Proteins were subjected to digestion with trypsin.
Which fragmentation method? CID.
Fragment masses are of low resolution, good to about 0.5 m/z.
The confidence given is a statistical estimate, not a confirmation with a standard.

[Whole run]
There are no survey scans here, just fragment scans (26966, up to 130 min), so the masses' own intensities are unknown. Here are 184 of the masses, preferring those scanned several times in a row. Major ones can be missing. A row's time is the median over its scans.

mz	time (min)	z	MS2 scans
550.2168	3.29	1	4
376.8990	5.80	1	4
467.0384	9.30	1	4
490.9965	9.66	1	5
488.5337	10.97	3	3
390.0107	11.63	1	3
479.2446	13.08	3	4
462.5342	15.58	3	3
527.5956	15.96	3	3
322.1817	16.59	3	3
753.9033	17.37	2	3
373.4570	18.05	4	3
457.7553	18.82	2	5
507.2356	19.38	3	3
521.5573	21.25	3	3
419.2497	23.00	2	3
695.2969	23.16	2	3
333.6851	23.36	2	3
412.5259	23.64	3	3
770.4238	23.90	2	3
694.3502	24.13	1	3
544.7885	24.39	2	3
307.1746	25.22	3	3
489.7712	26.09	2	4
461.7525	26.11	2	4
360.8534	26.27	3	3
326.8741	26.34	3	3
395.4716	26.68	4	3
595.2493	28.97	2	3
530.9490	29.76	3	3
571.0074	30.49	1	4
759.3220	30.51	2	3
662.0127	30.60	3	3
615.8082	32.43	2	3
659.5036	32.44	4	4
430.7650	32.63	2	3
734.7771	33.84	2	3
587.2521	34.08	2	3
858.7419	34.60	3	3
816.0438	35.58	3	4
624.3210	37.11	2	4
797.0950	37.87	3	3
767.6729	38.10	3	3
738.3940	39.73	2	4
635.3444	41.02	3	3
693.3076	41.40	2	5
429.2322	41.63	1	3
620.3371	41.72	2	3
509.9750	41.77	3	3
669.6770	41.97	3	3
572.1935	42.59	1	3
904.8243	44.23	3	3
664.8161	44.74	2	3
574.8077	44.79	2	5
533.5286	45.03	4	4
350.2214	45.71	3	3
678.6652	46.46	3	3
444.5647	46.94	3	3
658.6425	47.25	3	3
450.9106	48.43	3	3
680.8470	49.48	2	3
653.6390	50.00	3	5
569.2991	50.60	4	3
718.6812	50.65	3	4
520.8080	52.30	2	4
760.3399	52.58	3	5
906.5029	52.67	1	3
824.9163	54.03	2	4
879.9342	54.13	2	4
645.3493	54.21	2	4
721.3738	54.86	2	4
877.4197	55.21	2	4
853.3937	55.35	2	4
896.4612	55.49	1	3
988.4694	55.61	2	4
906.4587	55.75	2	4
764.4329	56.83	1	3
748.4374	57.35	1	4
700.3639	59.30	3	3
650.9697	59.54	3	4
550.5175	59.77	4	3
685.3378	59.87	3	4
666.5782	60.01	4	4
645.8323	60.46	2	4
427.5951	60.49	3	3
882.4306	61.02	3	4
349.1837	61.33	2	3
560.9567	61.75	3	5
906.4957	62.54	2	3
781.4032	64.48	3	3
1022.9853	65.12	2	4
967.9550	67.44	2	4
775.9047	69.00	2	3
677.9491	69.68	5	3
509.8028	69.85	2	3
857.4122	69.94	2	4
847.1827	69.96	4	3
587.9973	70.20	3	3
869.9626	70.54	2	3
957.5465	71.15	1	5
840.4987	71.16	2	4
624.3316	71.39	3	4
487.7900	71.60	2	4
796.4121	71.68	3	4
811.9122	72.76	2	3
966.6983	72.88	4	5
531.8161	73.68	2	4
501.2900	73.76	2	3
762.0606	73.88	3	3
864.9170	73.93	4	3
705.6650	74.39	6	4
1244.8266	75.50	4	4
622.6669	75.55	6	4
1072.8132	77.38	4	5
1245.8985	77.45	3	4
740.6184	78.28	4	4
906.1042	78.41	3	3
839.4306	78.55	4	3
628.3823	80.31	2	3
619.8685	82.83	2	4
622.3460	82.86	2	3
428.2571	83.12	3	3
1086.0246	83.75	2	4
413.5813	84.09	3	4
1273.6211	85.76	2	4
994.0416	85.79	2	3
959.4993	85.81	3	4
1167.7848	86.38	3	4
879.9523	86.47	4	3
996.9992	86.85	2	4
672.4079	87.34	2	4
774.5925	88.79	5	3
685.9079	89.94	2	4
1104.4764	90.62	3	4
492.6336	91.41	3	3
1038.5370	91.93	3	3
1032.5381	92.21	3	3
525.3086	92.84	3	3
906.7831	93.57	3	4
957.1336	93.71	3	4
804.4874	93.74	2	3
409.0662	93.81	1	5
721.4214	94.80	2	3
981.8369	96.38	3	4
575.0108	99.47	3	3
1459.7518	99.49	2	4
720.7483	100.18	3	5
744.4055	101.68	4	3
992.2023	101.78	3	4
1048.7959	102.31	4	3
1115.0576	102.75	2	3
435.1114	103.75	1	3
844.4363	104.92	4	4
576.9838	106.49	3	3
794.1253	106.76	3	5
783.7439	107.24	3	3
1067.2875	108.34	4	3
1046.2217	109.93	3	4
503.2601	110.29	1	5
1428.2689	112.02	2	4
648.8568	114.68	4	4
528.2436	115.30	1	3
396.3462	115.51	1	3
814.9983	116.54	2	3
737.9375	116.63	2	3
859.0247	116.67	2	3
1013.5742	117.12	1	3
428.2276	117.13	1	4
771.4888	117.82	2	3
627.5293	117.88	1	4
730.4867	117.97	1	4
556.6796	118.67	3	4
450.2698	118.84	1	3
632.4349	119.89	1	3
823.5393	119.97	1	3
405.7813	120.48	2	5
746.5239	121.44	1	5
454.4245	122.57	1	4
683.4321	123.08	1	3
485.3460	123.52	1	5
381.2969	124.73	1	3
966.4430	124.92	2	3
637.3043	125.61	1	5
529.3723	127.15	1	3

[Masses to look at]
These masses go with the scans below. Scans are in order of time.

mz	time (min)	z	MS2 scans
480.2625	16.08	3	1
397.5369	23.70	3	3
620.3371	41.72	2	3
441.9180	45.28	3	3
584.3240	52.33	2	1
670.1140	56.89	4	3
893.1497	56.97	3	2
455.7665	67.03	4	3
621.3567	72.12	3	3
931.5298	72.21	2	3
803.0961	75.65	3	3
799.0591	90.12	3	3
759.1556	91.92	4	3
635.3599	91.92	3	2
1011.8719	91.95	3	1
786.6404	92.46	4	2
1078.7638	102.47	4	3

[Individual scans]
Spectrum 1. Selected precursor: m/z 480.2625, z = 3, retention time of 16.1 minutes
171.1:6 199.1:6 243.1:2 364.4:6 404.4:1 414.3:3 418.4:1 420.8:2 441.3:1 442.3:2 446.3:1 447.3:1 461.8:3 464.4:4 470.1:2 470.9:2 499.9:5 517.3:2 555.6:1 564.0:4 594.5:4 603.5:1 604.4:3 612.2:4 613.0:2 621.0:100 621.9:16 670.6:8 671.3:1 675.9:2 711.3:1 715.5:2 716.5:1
Shortlist:
1) VVNQASHVSAK[+42.0106]TR [99%]
Ion assignments:
621.0	y11 2+
670.6	y12 2+
199.1	b2
171.1	a2
499.9	y9 2+
464.4	y8 2+
564.0	y10 2+
461.8	b9 2+
604.4	y5

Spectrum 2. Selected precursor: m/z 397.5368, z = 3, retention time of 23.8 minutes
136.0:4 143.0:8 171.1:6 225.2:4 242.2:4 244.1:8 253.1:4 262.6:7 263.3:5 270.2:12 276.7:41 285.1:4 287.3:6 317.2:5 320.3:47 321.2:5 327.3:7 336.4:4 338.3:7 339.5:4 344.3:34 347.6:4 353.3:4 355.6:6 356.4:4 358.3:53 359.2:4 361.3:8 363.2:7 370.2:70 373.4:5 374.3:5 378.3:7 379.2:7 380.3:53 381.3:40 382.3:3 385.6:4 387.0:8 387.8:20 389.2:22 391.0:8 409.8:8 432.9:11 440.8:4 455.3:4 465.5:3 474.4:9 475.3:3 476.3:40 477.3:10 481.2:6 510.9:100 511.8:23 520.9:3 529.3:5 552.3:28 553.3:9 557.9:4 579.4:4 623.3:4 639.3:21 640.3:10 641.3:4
Shortlist:
1) GIRPGAYCEPK [99%]
Ion assignments:
510.9	y9 2+
358.3	b7 2+
320.3	y5 2+
276.7	b6 2+
476.3	y4
552.3	b6
639.3	y5
432.9	y8 2+
477.3	y4 isotope
640.3	y5 isotope
553.3	b6 isotope
474.4	b9 2+
143.0	a2
409.8	b8 2+
244.1	y2
327.3	b3
481.2	b5
171.1	b2
136.0	imm Y

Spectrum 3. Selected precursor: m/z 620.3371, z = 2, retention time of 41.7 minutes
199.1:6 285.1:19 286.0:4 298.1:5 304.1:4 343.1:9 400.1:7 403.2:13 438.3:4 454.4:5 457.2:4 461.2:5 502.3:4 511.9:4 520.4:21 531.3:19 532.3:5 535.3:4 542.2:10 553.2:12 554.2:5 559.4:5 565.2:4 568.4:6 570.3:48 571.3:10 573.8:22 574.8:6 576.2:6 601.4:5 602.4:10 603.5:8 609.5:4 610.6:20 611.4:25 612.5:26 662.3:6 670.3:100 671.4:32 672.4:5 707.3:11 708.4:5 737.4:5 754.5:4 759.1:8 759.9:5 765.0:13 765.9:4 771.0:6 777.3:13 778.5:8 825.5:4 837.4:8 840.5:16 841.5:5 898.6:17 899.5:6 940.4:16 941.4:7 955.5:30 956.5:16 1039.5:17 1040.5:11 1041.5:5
Shortlist:
1) NK[+42.0106]DGIPAVVER [60%]
2) [+42.0106]-NKDGIPAVVER [40%]
Positional isomers that this scan does not fully resolve.
Ion assignments (best match):
670.3	y6
570.3	b5
671.4	y6 isotope
955.5	y9
611.4	p-H2O 2+
285.1	b2
840.5	y8
956.5	y9 isotope
403.2	y3
553.2	b5-NH3
542.2	a5
571.3	b5 isotope
837.4	b8
400.1	b3
841.5	y8 isotope
554.2	b5-NH3 isotope
502.3	y4
457.2	b4
304.1	y2

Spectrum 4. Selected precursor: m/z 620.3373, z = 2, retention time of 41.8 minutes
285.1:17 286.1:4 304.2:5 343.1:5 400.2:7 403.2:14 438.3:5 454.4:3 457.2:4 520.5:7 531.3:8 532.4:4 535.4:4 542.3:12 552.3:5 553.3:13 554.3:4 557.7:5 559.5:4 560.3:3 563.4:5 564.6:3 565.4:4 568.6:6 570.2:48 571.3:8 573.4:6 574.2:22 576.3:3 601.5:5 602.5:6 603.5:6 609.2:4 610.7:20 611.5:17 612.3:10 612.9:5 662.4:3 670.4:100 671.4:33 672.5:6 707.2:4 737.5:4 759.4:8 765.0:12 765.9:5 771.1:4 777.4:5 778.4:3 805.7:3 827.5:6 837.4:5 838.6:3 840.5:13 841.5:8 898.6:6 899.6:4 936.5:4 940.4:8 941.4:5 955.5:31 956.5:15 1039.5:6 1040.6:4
Shortlist:
1) NK[+42.0106]DGIPAVVER [95%]
2) [+42.0106]-NKDGIPAVVER [5%]
Positional isomers that this scan does not fully resolve.
Ion assignments (best match):
670.4	y6
570.2	b5
671.4	y6 isotope
955.5	y9
285.1	b2
956.5	y9 isotope
403.2	y3
553.3	b5-NH3
840.5	y8
542.3	a5
571.3	b5 isotope
841.5	y8 isotope
400.2	b3
552.3	b5-H2O
304.2	y2
837.4	b8
554.3	b5-NH3 isotope
457.2	b4
936.5	b9
838.6	b8 isotope

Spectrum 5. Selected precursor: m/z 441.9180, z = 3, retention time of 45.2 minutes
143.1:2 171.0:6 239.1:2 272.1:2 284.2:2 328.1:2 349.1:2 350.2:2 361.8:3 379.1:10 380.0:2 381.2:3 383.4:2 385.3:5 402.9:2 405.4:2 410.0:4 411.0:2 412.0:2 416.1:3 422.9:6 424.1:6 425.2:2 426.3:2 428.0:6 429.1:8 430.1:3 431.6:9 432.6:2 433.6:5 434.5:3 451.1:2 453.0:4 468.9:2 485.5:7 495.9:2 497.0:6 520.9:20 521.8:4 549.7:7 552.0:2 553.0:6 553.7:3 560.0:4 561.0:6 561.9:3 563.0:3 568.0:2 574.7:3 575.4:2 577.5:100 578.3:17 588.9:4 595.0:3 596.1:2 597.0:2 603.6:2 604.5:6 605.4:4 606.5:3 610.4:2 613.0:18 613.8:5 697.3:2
Shortlist:
1) VALADKYFAK[+42.0106]R [98%]
Ion assignments:
577.5	y9 2+
520.9	y8 2+
613.0	y10 2+
171.0	b2
416.1	y3
284.2	b3

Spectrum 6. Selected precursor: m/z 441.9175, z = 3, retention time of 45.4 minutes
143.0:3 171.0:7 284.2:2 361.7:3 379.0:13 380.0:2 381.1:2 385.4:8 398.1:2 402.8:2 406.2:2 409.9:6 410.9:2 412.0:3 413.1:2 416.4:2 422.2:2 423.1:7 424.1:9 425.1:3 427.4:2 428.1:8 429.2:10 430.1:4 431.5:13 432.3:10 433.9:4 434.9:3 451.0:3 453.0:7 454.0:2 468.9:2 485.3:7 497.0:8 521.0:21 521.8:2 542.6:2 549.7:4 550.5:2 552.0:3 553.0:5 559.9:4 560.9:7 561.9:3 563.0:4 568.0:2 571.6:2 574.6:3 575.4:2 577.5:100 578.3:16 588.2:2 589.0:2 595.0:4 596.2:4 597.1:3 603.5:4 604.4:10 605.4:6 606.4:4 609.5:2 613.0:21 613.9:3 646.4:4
Same precursor as scan 5 and at about the same time. The peaks in common include scan 5's b2, b3, y3, y8 2+, y9 2+ and y10 2+.
Shortlist:
1) VALADKYFAK[+42.0106]R [95%]
Ion assignments:
577.5	y9 2+
613.0	y10 2+
521.0	y8 2+
171.0	b2
284.2	b3
416.4	y3

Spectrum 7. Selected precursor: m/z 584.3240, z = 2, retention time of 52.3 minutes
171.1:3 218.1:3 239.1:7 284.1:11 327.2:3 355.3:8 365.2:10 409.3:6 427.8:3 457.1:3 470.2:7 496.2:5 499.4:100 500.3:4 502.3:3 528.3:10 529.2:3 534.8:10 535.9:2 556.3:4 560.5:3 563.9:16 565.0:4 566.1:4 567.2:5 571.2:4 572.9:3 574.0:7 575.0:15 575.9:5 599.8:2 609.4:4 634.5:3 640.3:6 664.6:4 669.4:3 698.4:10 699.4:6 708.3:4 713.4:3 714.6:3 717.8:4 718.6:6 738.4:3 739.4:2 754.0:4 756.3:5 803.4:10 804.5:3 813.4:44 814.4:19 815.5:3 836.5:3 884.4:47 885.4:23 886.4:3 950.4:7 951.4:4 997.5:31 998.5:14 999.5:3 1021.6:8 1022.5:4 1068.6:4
Relative to scan 6, this peptide measures about 156.10 Da lighter. Shared peaks include scan 6's b2 and b3. Moved by the same mass, divided by the ion's charge: that scan's y9 2+ to 499.4 (y8 2+ here), y10 2+ to 534.8 (y9 2+ here).
Shortlist:
1) VALADK[+42.0106]YFAK [99%]
Ion assignments:
499.4	y8 2+
884.4	y7
813.4	y6
997.5	y8
885.4	y7 isotope
814.4	y6 isotope
575.0	p-H2O 2+
998.5	y8 isotope
284.1	b3
534.8	y9 2+
528.3	y4
698.4	y5
365.2	y3
803.4	b7
355.3	b4
1021.6	b9
950.4	b8
470.2	b5
640.3	b6
1068.6	y9
1022.5	b9 isotope
951.4	b8 isotope
171.1	b2
529.2	y4 isotope
327.2	a4
218.1	y2
804.5	b7 isotope

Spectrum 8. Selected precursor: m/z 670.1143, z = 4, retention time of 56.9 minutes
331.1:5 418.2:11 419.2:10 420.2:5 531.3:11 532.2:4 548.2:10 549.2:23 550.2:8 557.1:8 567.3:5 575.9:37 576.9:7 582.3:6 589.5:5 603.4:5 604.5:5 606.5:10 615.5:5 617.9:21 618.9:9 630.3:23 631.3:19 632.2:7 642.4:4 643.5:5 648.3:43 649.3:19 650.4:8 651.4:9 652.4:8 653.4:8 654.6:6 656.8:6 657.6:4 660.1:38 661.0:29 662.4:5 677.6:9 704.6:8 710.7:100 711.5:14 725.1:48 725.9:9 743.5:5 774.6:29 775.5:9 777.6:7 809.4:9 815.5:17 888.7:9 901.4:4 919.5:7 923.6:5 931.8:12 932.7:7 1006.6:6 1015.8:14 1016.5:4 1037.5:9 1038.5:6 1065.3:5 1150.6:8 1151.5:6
Shortlist:
1) AYNTVVPASGK[+42.0106]VLTGGVDANALHRPK [90%]
Ion assignments:
710.7	y21 3+
725.1	y14 2+
648.3	b6
774.6	y15 2+
549.2	b5
630.3	b6-H2O
617.9	y12 2+
649.3	b6 isotope
815.5	y24 3+
1015.8	y20 2+
931.8	y18 2+
531.3	b5-H2O
418.2	y7 2+
677.6	y20 3+
550.2	b5 isotope
589.5	y11 2+
1065.3	y21 2+
331.1	b3-H2O

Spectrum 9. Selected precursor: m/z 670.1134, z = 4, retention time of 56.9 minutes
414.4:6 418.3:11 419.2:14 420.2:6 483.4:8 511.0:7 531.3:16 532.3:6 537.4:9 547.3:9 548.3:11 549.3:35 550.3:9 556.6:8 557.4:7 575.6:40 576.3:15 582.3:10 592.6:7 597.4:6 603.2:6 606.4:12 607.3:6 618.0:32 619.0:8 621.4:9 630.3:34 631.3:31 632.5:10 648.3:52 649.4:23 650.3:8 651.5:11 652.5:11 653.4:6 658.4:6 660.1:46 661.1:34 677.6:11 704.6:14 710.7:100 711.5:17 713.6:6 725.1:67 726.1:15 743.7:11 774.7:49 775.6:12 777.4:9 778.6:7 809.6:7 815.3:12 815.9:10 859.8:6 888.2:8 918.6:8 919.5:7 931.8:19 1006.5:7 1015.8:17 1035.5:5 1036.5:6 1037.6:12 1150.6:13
The same precursor as scan 8 and at about the same time. Shared peaks include scan 8's y12 2+, y14 2+, y15 2+, y18 2+, y20 2+, y20 3+, y21 3+ and y24 3+.
Shortlist:
1) AYNTVVPASGK[+42.0106]VLTGGVDANALHRPK [99%]
Ion assignments:
710.7	y21 3+
725.1	y14 2+
648.3	b6
774.7	y15 2+
549.3	b5
630.3	b6-H2O
618.0	y12 2+
649.4	b6 isotope
931.8	y18 2+
1015.8	y20 2+
531.3	b5-H2O
815.3	y24 3+
418.3	y7 2+
743.7	y22 3+
677.6	y20 3+
777.4	y23 3+
550.3	b5 isotope
537.4	y4
621.4	y18 3+
888.2	y17 2+
859.8	y16 2+

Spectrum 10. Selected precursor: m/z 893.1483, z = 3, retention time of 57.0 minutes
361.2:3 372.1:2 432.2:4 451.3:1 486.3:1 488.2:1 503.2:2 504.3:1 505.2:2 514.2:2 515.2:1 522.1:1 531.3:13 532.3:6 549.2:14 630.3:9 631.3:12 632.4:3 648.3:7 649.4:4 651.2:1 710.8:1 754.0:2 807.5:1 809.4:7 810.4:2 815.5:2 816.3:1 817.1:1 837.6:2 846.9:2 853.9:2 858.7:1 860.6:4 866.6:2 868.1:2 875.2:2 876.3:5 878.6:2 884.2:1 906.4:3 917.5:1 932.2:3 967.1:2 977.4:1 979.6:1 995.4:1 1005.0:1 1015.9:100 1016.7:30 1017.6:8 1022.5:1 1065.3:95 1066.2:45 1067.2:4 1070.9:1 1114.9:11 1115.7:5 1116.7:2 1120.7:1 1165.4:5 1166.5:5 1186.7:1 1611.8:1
The same neutral mass as scan 9, at another charge and at about the same time. The peaks in common include scan 9's b5, b6 and y20 2+.
Shortlist:
1) AYNTVVPASGK[+42.0106]VLTGGVDANALHRPK [90%]
Ion assignments:
1015.9	y20 2+
1065.3	y21 2+
549.2	b5
531.3	b5-H2O
631.3	b6-NH3
1114.9	y22 2+
630.3	b6-H2O
648.3	b6
532.3	b5-H2O isotope
1165.4	y23 2+
432.2	b4-H2O
649.4	b6 isotope
906.4	y8
361.2	y6 2+
967.1	y19 2+

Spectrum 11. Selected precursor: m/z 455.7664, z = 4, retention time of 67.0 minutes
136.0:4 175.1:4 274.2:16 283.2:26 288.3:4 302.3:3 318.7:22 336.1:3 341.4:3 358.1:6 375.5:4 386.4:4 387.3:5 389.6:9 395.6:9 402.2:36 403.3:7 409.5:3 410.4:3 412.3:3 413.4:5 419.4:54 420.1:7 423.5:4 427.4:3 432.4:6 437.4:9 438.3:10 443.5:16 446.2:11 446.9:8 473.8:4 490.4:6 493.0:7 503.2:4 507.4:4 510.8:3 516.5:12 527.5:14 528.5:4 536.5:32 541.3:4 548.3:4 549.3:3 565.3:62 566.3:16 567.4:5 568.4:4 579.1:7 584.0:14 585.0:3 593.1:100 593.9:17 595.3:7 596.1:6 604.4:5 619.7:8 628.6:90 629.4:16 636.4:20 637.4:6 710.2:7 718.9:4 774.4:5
Shortlist:
1) MKVAKDLVVSLAYQVR [99%]
Ion assignments:
593.1	b11 2+
628.6	b12 2+
565.3	y4
402.2	y3
536.5	b10 2+
283.2	y4 2+
318.7	y5 2+
636.4	y5
566.3	y4 isotope
443.5	b8 2+
274.2	y2
527.5	b10-H2O 2+
584.0	b11-H2O 2+
516.5	b14 3+
403.3	y3 isotope
637.4	y5 isotope
175.1	y1
136.0	imm Y
412.3	b4-H2O

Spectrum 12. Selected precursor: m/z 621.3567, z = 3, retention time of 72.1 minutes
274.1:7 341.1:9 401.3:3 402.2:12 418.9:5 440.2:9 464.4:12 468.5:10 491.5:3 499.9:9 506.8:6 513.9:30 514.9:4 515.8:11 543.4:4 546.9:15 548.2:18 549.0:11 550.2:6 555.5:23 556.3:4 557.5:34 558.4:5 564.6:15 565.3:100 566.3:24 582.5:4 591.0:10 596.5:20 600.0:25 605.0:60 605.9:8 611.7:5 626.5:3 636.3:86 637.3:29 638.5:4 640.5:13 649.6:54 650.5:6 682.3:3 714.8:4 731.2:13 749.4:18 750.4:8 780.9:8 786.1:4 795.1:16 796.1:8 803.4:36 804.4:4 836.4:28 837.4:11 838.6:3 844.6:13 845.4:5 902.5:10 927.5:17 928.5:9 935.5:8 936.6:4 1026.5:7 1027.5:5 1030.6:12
Against scan 11, this peptide measures about 42.01 Da heavier. The peaks in common include scan 11's y3, y4 and y5. Moved by the same mass, divided by the ion's charge: that scan's b10 2+ to 557.5, b12 2+ to 649.6.
Shortlist:
1) MK[+42.0106]VAKDLVVSLAYQVR [70%]
2) MKVAK[+42.0106]DLVVSLAYQVR [20%]
3) [+42.0106]-MKVAKDLVVSLAYQVR [5%]
Positional isomers that this scan does not fully resolve.
Ion assignments (best match):
565.3	y4
636.3	y5
605.0	b11-H2O 2+
649.6	b12 2+
557.5	b10 2+
513.9	b9 2+
637.3	y5 isotope
836.4	y7
566.3	y4 isotope
749.4	y6
548.2	y4-NH3 or b10-H2O 2+
927.5	b8
795.1	b14 2+
640.5	b12-H2O 2+
844.6	b15 2+
731.2	b13 2+ or y13 2+
402.2	y3
464.4	b8 2+ or y12 3+
837.4	y7 isotope
468.5	y8 2+
928.5	b8 isotope
935.5	y8
750.4	y6 isotope
780.9	y14 2+
1026.5	b9
418.9	y7 2+
1027.5	b9 isotope
936.6	y8 isotope
401.3	b3

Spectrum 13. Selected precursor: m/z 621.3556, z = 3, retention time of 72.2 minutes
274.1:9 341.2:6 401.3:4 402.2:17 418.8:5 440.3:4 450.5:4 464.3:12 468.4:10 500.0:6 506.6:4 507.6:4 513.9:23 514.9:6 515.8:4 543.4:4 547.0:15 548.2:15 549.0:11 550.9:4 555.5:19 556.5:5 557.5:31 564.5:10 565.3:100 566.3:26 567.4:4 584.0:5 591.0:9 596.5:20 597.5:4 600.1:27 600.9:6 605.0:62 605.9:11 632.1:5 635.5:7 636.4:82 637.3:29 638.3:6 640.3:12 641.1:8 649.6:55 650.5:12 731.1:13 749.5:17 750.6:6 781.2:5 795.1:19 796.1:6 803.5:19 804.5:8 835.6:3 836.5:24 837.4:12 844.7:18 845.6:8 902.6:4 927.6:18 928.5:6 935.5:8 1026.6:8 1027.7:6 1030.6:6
Relative to scan 11, this peptide measures about 42.01 Da heavier. Shared peaks include that scan's y2, y3, y4 and y5. Shifted by that mass, divided by the ion's charge: that scan's b8 2+ to 464.3, b10 2+ to 557.5, b12 2+ to 649.6.
Shortlist:
1) MKVAK[+42.0106]DLVVSLAYQVR [70%]
2) MK[+42.0106]VAKDLVVSLAYQVR [25%]
Positional isomers that this scan does not fully resolve.
Ion assignments (best match):
565.3	y4
636.4	y5
605.0	b11-H2O 2+
649.6	b12 2+
557.5	b10 2+
637.3	y5 isotope
566.3	y4 isotope
836.5	y7
513.9	b9 2+
795.1	b14 2+
844.7	b15 2+
927.6	b8
749.5	y6
402.2	y3
731.1	b13 2+
464.3	b8 2+
640.3	b12-H2O 2+
837.4	y7 isotope
468.4	y8 2+
274.1	y2
1026.6	b9
935.5	y8
750.6	y6 isotope
341.2	b3-H2O
928.5	b8 isotope
1027.7	b9 isotope
418.8	y7 2+

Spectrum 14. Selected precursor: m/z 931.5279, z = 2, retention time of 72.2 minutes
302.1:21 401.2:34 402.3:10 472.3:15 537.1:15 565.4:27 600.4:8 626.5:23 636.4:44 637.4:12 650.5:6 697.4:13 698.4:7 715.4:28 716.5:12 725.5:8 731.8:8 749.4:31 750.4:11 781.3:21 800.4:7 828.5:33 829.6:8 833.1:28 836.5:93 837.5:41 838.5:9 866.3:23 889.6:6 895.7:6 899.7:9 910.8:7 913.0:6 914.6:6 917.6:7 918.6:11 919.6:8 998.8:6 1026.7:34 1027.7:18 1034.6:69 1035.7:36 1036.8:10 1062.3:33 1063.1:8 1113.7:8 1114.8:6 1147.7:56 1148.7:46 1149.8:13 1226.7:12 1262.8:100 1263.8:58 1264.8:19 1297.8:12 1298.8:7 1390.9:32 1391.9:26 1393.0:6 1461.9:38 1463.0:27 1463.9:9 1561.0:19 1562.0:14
Compared with scan 11, this peptide measures about 42.00 Da heavier. The peaks in common include scan 11's y3, y4 and y5.
Shortlist:
1) MK[+42.0106]VAKDLVVSLAYQVR [98%]
Ion assignments:
1262.8	y11
836.5	y7
1034.6	y9
1263.8	y11 isotope
1147.7	y10
1148.7	y10 isotope
636.4	y5
837.5	y7 isotope
1461.9	y13
1035.7	y9 isotope
1026.7	b9
401.2	b3
828.5	b7
1390.9	y12
749.4	y6
715.4	b6
1463.0	y13 isotope
565.4	y4
1391.9	y12 isotope
866.3	y15 2+
781.3	y14 2+
302.1	b2
1561.0	y14
1027.7	b9 isotope
472.3	b4
1562.0	y14 isotope
697.4	b6-H2O
716.5	b6 isotope
637.4	y5 isotope
1226.7	b11
1297.8	b12
918.6	y8-NH3
750.4	y6 isotope
402.3	y3
1113.7	b10
600.4	b5
731.8	y13 2+
919.6	y8-NH3 isotope
829.6	b7 isotope
800.4	a7
917.6	y8-H2O
1298.8	b12 isotope
1114.8	b10 isotope

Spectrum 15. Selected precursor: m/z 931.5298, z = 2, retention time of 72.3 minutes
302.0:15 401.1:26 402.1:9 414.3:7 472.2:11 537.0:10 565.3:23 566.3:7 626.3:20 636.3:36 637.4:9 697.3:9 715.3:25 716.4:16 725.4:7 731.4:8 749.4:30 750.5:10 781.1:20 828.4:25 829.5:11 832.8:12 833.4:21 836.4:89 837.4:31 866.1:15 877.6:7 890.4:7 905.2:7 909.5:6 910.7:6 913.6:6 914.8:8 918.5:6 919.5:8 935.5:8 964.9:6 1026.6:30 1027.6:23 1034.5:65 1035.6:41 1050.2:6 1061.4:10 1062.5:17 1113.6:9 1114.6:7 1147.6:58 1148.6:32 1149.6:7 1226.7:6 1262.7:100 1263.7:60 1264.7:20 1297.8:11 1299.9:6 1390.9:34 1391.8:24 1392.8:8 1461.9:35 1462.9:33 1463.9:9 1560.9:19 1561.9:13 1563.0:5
The same precursor as scan 14 and at about the same time. Shared peaks include that scan's y9, y10, y11, y12, y13, y14, y14 2+ and y15 2+.
Shortlist:
1) MK[+42.0106]VAKDLVVSLAYQVR [99%]
Ion assignments:
1262.7	y11
836.4	y7
1034.5	y9
1263.7	y11 isotope
1147.6	y10
1035.6	y9 isotope
636.3	y5
1461.9	y13
1390.9	y12
1462.9	y13 isotope
1148.6	y10 isotope
837.4	y7 isotope
1026.6	b9
749.4	y6
401.1	b3
715.3	b6
828.4	b7
1391.8	y12 isotope
565.3	y4
1027.6	b9 isotope
781.1	y14 2+
1560.9	y14
302.0	b2
866.1	y15 2+
1561.9	y14 isotope
472.2	b4
1297.8	b12
829.5	b7 isotope
750.5	y6 isotope
697.3	b6-H2O
1113.6	b10
637.4	y5 isotope
935.5	y8
566.3	y4 isotope
1114.6	b10 isotope
1226.7	b11
909.5	b8-H2O
918.5	y8-NH3

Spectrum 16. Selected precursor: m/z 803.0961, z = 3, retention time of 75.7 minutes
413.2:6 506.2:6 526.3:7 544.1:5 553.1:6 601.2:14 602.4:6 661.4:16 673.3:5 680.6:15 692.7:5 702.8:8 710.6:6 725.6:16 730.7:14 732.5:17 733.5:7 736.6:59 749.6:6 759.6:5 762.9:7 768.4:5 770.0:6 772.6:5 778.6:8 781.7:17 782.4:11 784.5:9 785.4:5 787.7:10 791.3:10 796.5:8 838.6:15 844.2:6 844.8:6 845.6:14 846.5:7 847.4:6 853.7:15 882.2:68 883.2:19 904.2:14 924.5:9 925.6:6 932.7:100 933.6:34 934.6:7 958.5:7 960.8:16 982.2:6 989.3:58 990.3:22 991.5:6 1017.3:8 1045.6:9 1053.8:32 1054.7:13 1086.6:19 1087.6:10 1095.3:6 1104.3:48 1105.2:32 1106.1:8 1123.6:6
Shortlist:
1) SLTELTGNPRHDQLLMLIAER [99%]
Ion assignments:
932.7	y16 2+
882.2	y15 2+
736.6	y19 3+
989.3	y17 2+
1104.3	y19 2+
1053.8	y18 2+
1086.6	y9
732.5	y6
960.8	b17 2+
725.6	b13 2+
853.7	y14 2+
838.6	b15 2+
904.2	b16 2+
601.2	y5 or y10 2+
845.6	y7
782.4	b14 2+
787.7	y13-H2O 2+
1087.6	y9 isotope
1017.3	b18 2+
796.5	y13 2+
846.5	y7 isotope
733.5	y6 isotope
958.5	y8
413.2	b4-H2O

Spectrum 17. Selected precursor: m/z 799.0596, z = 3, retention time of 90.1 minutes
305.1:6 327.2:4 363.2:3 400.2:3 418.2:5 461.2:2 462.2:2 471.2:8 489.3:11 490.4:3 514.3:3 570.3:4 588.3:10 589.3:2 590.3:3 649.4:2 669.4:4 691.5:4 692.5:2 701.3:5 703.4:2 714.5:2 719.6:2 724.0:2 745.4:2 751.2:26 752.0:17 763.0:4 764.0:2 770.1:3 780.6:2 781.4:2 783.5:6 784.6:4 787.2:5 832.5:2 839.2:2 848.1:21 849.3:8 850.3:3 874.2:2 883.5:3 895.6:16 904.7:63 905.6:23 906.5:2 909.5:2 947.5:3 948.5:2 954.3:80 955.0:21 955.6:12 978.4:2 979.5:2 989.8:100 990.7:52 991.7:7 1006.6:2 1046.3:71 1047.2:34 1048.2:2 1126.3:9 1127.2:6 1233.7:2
Shortlist:
1) SGC[+57.0215]LAVIEEVMLDEPQYWKK [99%]
Ion assignments:
989.8	y16 2+
954.3	y15 2+
1046.3	y17 2+
904.7	y14 2+
751.2	y18 3+
848.1	y13 2+
895.6	y14-H2O 2+
489.3	b5
588.3	b6
1126.3	y18 2+
471.2	b5-H2O
305.1	b3
783.5	y12 2+
701.3	b7
418.2	b4
570.3	b6-H2O
669.4	y10 2+
400.2	b4-H2O
490.4	b5 isotope
832.5	y6-NH3
978.4	y7
589.3	b6 isotope

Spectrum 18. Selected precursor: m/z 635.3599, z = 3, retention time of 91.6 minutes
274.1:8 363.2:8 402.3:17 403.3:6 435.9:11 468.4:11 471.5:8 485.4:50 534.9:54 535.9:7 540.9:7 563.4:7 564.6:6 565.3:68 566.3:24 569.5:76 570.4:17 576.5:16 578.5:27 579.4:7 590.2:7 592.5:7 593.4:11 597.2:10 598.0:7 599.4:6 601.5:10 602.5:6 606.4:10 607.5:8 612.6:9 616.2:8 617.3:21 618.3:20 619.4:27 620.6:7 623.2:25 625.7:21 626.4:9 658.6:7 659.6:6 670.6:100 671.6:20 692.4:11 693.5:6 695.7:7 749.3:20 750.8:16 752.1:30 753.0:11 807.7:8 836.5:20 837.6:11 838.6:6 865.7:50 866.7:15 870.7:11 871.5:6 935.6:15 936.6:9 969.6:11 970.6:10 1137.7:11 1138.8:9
Shortlist:
1) MK[+42.0106]VAK[+42.0106]DLVVSLAYQVR [45%]
2) [+42.0106]-MK[+42.0106]VAKDLVVSLAYQVR [35%]
3) [+42.0106]-MKVAK[+42.0106]DLVVSLAYQVR [15%]
Positional isomers that this scan does not fully resolve.
Ion assignments (best match):
670.6	b12 2+
569.5	b10-H2O 2+
565.3	y4
534.9	b9 2+
865.7	b15 2+
485.4	b8 2+
752.1	b13 2+
578.5	b10 2+
566.3	y4 isotope
836.5	y7
402.3	y3
935.6	y8
468.4	y8 2+
435.9	b7 2+
870.7	b7
969.6	b8
837.6	y7 isotope
936.6	y8 isotope
274.1	y2 or a2
403.3	y3 isotope
871.5	b7 isotope

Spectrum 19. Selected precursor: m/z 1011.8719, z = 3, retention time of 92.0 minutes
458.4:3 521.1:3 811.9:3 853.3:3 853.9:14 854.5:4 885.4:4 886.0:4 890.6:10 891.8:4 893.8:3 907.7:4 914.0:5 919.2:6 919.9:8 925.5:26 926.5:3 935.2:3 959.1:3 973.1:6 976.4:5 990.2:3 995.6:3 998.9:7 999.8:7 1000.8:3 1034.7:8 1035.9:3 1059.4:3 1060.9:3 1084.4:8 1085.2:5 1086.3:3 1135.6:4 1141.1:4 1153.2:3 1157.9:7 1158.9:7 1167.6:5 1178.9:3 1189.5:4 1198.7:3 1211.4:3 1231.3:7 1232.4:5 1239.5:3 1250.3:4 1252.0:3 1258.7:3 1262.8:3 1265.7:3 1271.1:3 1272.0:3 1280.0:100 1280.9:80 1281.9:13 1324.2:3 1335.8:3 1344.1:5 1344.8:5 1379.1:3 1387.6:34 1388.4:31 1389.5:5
Shortlist:
1) FLSQPFFVAEVFTGSPGKYVSLKDTIR [90%]
Ion assignments:
1280.0	y23 2+
1387.6	y25 2+
925.5	y25 3+ or y17-H2O 2+
853.9	y23 3+
890.6	y24-NH3 3+ or y24-H2O 3+
1084.4	y20 2+
1034.7	y19 2+
1157.9	y21 2+
1231.3	y22 2+

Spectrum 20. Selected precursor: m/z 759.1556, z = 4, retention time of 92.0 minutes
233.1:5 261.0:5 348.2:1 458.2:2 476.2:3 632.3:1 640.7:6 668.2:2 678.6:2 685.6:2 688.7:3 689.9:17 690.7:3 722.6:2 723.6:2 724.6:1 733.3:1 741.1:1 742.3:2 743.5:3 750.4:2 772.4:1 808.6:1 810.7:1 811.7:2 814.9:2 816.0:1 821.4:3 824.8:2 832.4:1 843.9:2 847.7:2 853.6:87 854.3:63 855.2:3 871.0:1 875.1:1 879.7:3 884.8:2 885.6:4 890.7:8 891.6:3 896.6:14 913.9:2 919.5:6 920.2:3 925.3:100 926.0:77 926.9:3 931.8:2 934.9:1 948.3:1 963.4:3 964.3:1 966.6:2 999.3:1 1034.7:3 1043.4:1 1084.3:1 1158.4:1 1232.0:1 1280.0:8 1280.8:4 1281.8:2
The same neutral mass as scan 19, at another charge and at about the same time. Recurring here: scan 19's y19 2+, y23 2+ and y23 3+.
Shortlist:
1) FLSQPFFVAEVFTGSPGKYVSLKDTIR [99%]
Ion assignments:
925.3	y25 3+
853.6	y23 3+
926.0	y17-NH3 2+ or y17-H2O 2+
689.9	y19 3+
896.6	y24 3+
1280.0	y23 2+
233.1	a2
261.0	b2
688.7	y12 2+
476.2	b4
1034.7	y19 2+
458.2	b4-H2O
884.8	y16 2+
811.7	y15 2+

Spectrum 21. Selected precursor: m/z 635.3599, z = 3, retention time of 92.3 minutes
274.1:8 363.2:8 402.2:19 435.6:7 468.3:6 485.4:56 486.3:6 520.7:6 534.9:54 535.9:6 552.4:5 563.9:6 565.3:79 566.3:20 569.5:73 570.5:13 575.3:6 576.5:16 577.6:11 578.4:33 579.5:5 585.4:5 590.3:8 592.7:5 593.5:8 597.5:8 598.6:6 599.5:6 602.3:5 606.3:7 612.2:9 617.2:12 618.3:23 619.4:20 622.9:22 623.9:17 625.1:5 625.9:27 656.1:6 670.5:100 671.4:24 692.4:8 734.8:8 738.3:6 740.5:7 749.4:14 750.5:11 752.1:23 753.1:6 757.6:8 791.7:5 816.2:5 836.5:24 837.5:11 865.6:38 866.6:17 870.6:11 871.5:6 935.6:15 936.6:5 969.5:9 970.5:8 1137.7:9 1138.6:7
Relative to scan 15, this peptide measures about 42.01 Da heavier. Recurring here: scan 15's y4, y6, y7 and y8. Moved by the same mass: that scan's b7 to 870.6.
Shortlist:
1) MK[+42.0106]VAK[+42.0106]DLVVSLAYQVR [80%]
2) [+42.0106]-MKVAK[+42.0106]DLVVSLAYQVR [10%]
3) [+42.0106]-MK[+42.0106]VAKDLVVSLAYQVR [10%]
Positional isomers that this scan does not fully resolve.
Ion assignments (best match):
670.5	b12 2+
565.3	y4
569.5	b10-H2O 2+
485.4	b8 2+
534.9	b9 2+
865.6	b15 2+
578.4	b10 2+
625.9	b11-H2O 2+
836.5	y7
752.1	b13 2+
618.3	y5-H2O
622.9	y11-H2O 2+
566.3	y4 isotope
402.2	y3
935.6	y8
749.4	y6
837.5	y7 isotope
870.6	b7
969.5	b8
468.3	y8 2+
871.5	b7 isotope
936.6	y8 isotope
816.2	b14 2+

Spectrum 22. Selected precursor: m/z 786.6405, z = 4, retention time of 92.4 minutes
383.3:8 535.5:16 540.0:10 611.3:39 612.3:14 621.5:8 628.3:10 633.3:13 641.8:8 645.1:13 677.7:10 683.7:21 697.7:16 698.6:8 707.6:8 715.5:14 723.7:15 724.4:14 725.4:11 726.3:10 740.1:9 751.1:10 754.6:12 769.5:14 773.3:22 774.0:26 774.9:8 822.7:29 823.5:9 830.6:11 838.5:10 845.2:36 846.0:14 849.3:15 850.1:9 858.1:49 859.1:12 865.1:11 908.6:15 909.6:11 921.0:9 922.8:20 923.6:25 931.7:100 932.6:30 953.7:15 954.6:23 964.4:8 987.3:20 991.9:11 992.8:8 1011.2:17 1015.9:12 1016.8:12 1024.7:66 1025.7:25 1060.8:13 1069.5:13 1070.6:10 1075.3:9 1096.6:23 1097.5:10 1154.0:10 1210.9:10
Shortlist:
1) LGIVKPWNSTWFANTKEFADNLDSDFK [99%]
Ion assignments:
931.7	y16 2+
1024.7	y17 2+ or y9
858.1	y15 2+
611.3	y5
845.2	b22 3+
822.7	y14 2+
987.3	b17 2+
908.6	b8
612.3	y5 isotope
1060.8	b18 2+
909.6	b8 isotope
838.5	y7
1154.0	b20 2+
1210.9	b21 2+
751.1	b13 2+
1075.3	y18 2+
621.5	y16 3+
383.3	b4

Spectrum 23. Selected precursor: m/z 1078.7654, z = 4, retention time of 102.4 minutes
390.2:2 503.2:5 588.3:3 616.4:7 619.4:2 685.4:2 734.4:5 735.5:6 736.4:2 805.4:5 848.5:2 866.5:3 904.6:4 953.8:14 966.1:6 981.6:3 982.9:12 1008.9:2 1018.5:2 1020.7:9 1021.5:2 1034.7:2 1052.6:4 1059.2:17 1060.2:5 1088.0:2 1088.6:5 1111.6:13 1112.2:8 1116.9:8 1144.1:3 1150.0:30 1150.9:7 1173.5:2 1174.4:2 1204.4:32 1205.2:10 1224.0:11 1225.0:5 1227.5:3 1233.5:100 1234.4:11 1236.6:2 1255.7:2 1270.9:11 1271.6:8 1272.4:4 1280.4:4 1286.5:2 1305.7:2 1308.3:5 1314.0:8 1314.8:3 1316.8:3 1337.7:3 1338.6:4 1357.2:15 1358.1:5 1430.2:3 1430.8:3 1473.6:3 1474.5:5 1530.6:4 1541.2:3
Shortlist:
1) LMEEISYDASDLSGQNITIDADYVSKHLDALVADEDLSR [99%]
Ion assignments:
1204.4	y33 3+
1150.0	y32 3+
1059.2	y19 2+
1357.2	b25-H2O 2+
953.8	y26 3+
1111.6	y31 3+ or a10
982.9	y27 3+
1224.0	y22 2+
1270.9	y35 3+
1116.9	y20 2+
616.4	b5
966.1	y17 2+
1088.6	y10
734.4	y6
805.4	y7
503.2	b4
904.6	y8
1280.4	y23 2+
1052.6	b9
1316.8	y12
981.6	b8
866.5	b7
619.4	y5
685.4	b6-H2O

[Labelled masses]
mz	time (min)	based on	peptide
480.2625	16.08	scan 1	VVNQASHVSAK[+42.0106]TR
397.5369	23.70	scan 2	GIRPGAYCEPK
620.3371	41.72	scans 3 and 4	NK[+42.0106]DGIPAVVER (site uncertain)
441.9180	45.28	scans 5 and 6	VALADKYFAK[+42.0106]R
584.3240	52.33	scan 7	VALADK[+42.0106]YFAK
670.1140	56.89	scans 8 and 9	AYNTVVPASGK[+42.0106]VLTGGVDANALHRPK
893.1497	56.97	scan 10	AYNTVVPASGK[+42.0106]VLTGGVDANALHRPK
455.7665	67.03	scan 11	MKVAKDLVVSLAYQVR
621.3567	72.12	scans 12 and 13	MK[+42.0106]VAKDLVVSLAYQVR (site uncertain)
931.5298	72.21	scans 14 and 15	MK[+42.0106]VAKDLVVSLAYQVR
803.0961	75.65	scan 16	SLTELTGNPRHDQLLMLIAER
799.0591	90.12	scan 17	SGC[+57.0215]LAVIEEVMLDEPQYWKK
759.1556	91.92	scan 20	FLSQPFFVAEVFTGSPGKYVSLKDTIR
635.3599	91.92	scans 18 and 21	MK[+42.0106]VAK[+42.0106]DLVVSLAYQVR (site uncertain)
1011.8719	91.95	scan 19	FLSQPFFVAEVFTGSPGKYVSLKDTIR
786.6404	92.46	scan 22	LGIVKPWNSTWFANTKEFADNLDSDFK
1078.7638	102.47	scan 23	LMEEISYDASDLSGQNITIDADYVSKHLDALVADEDLSR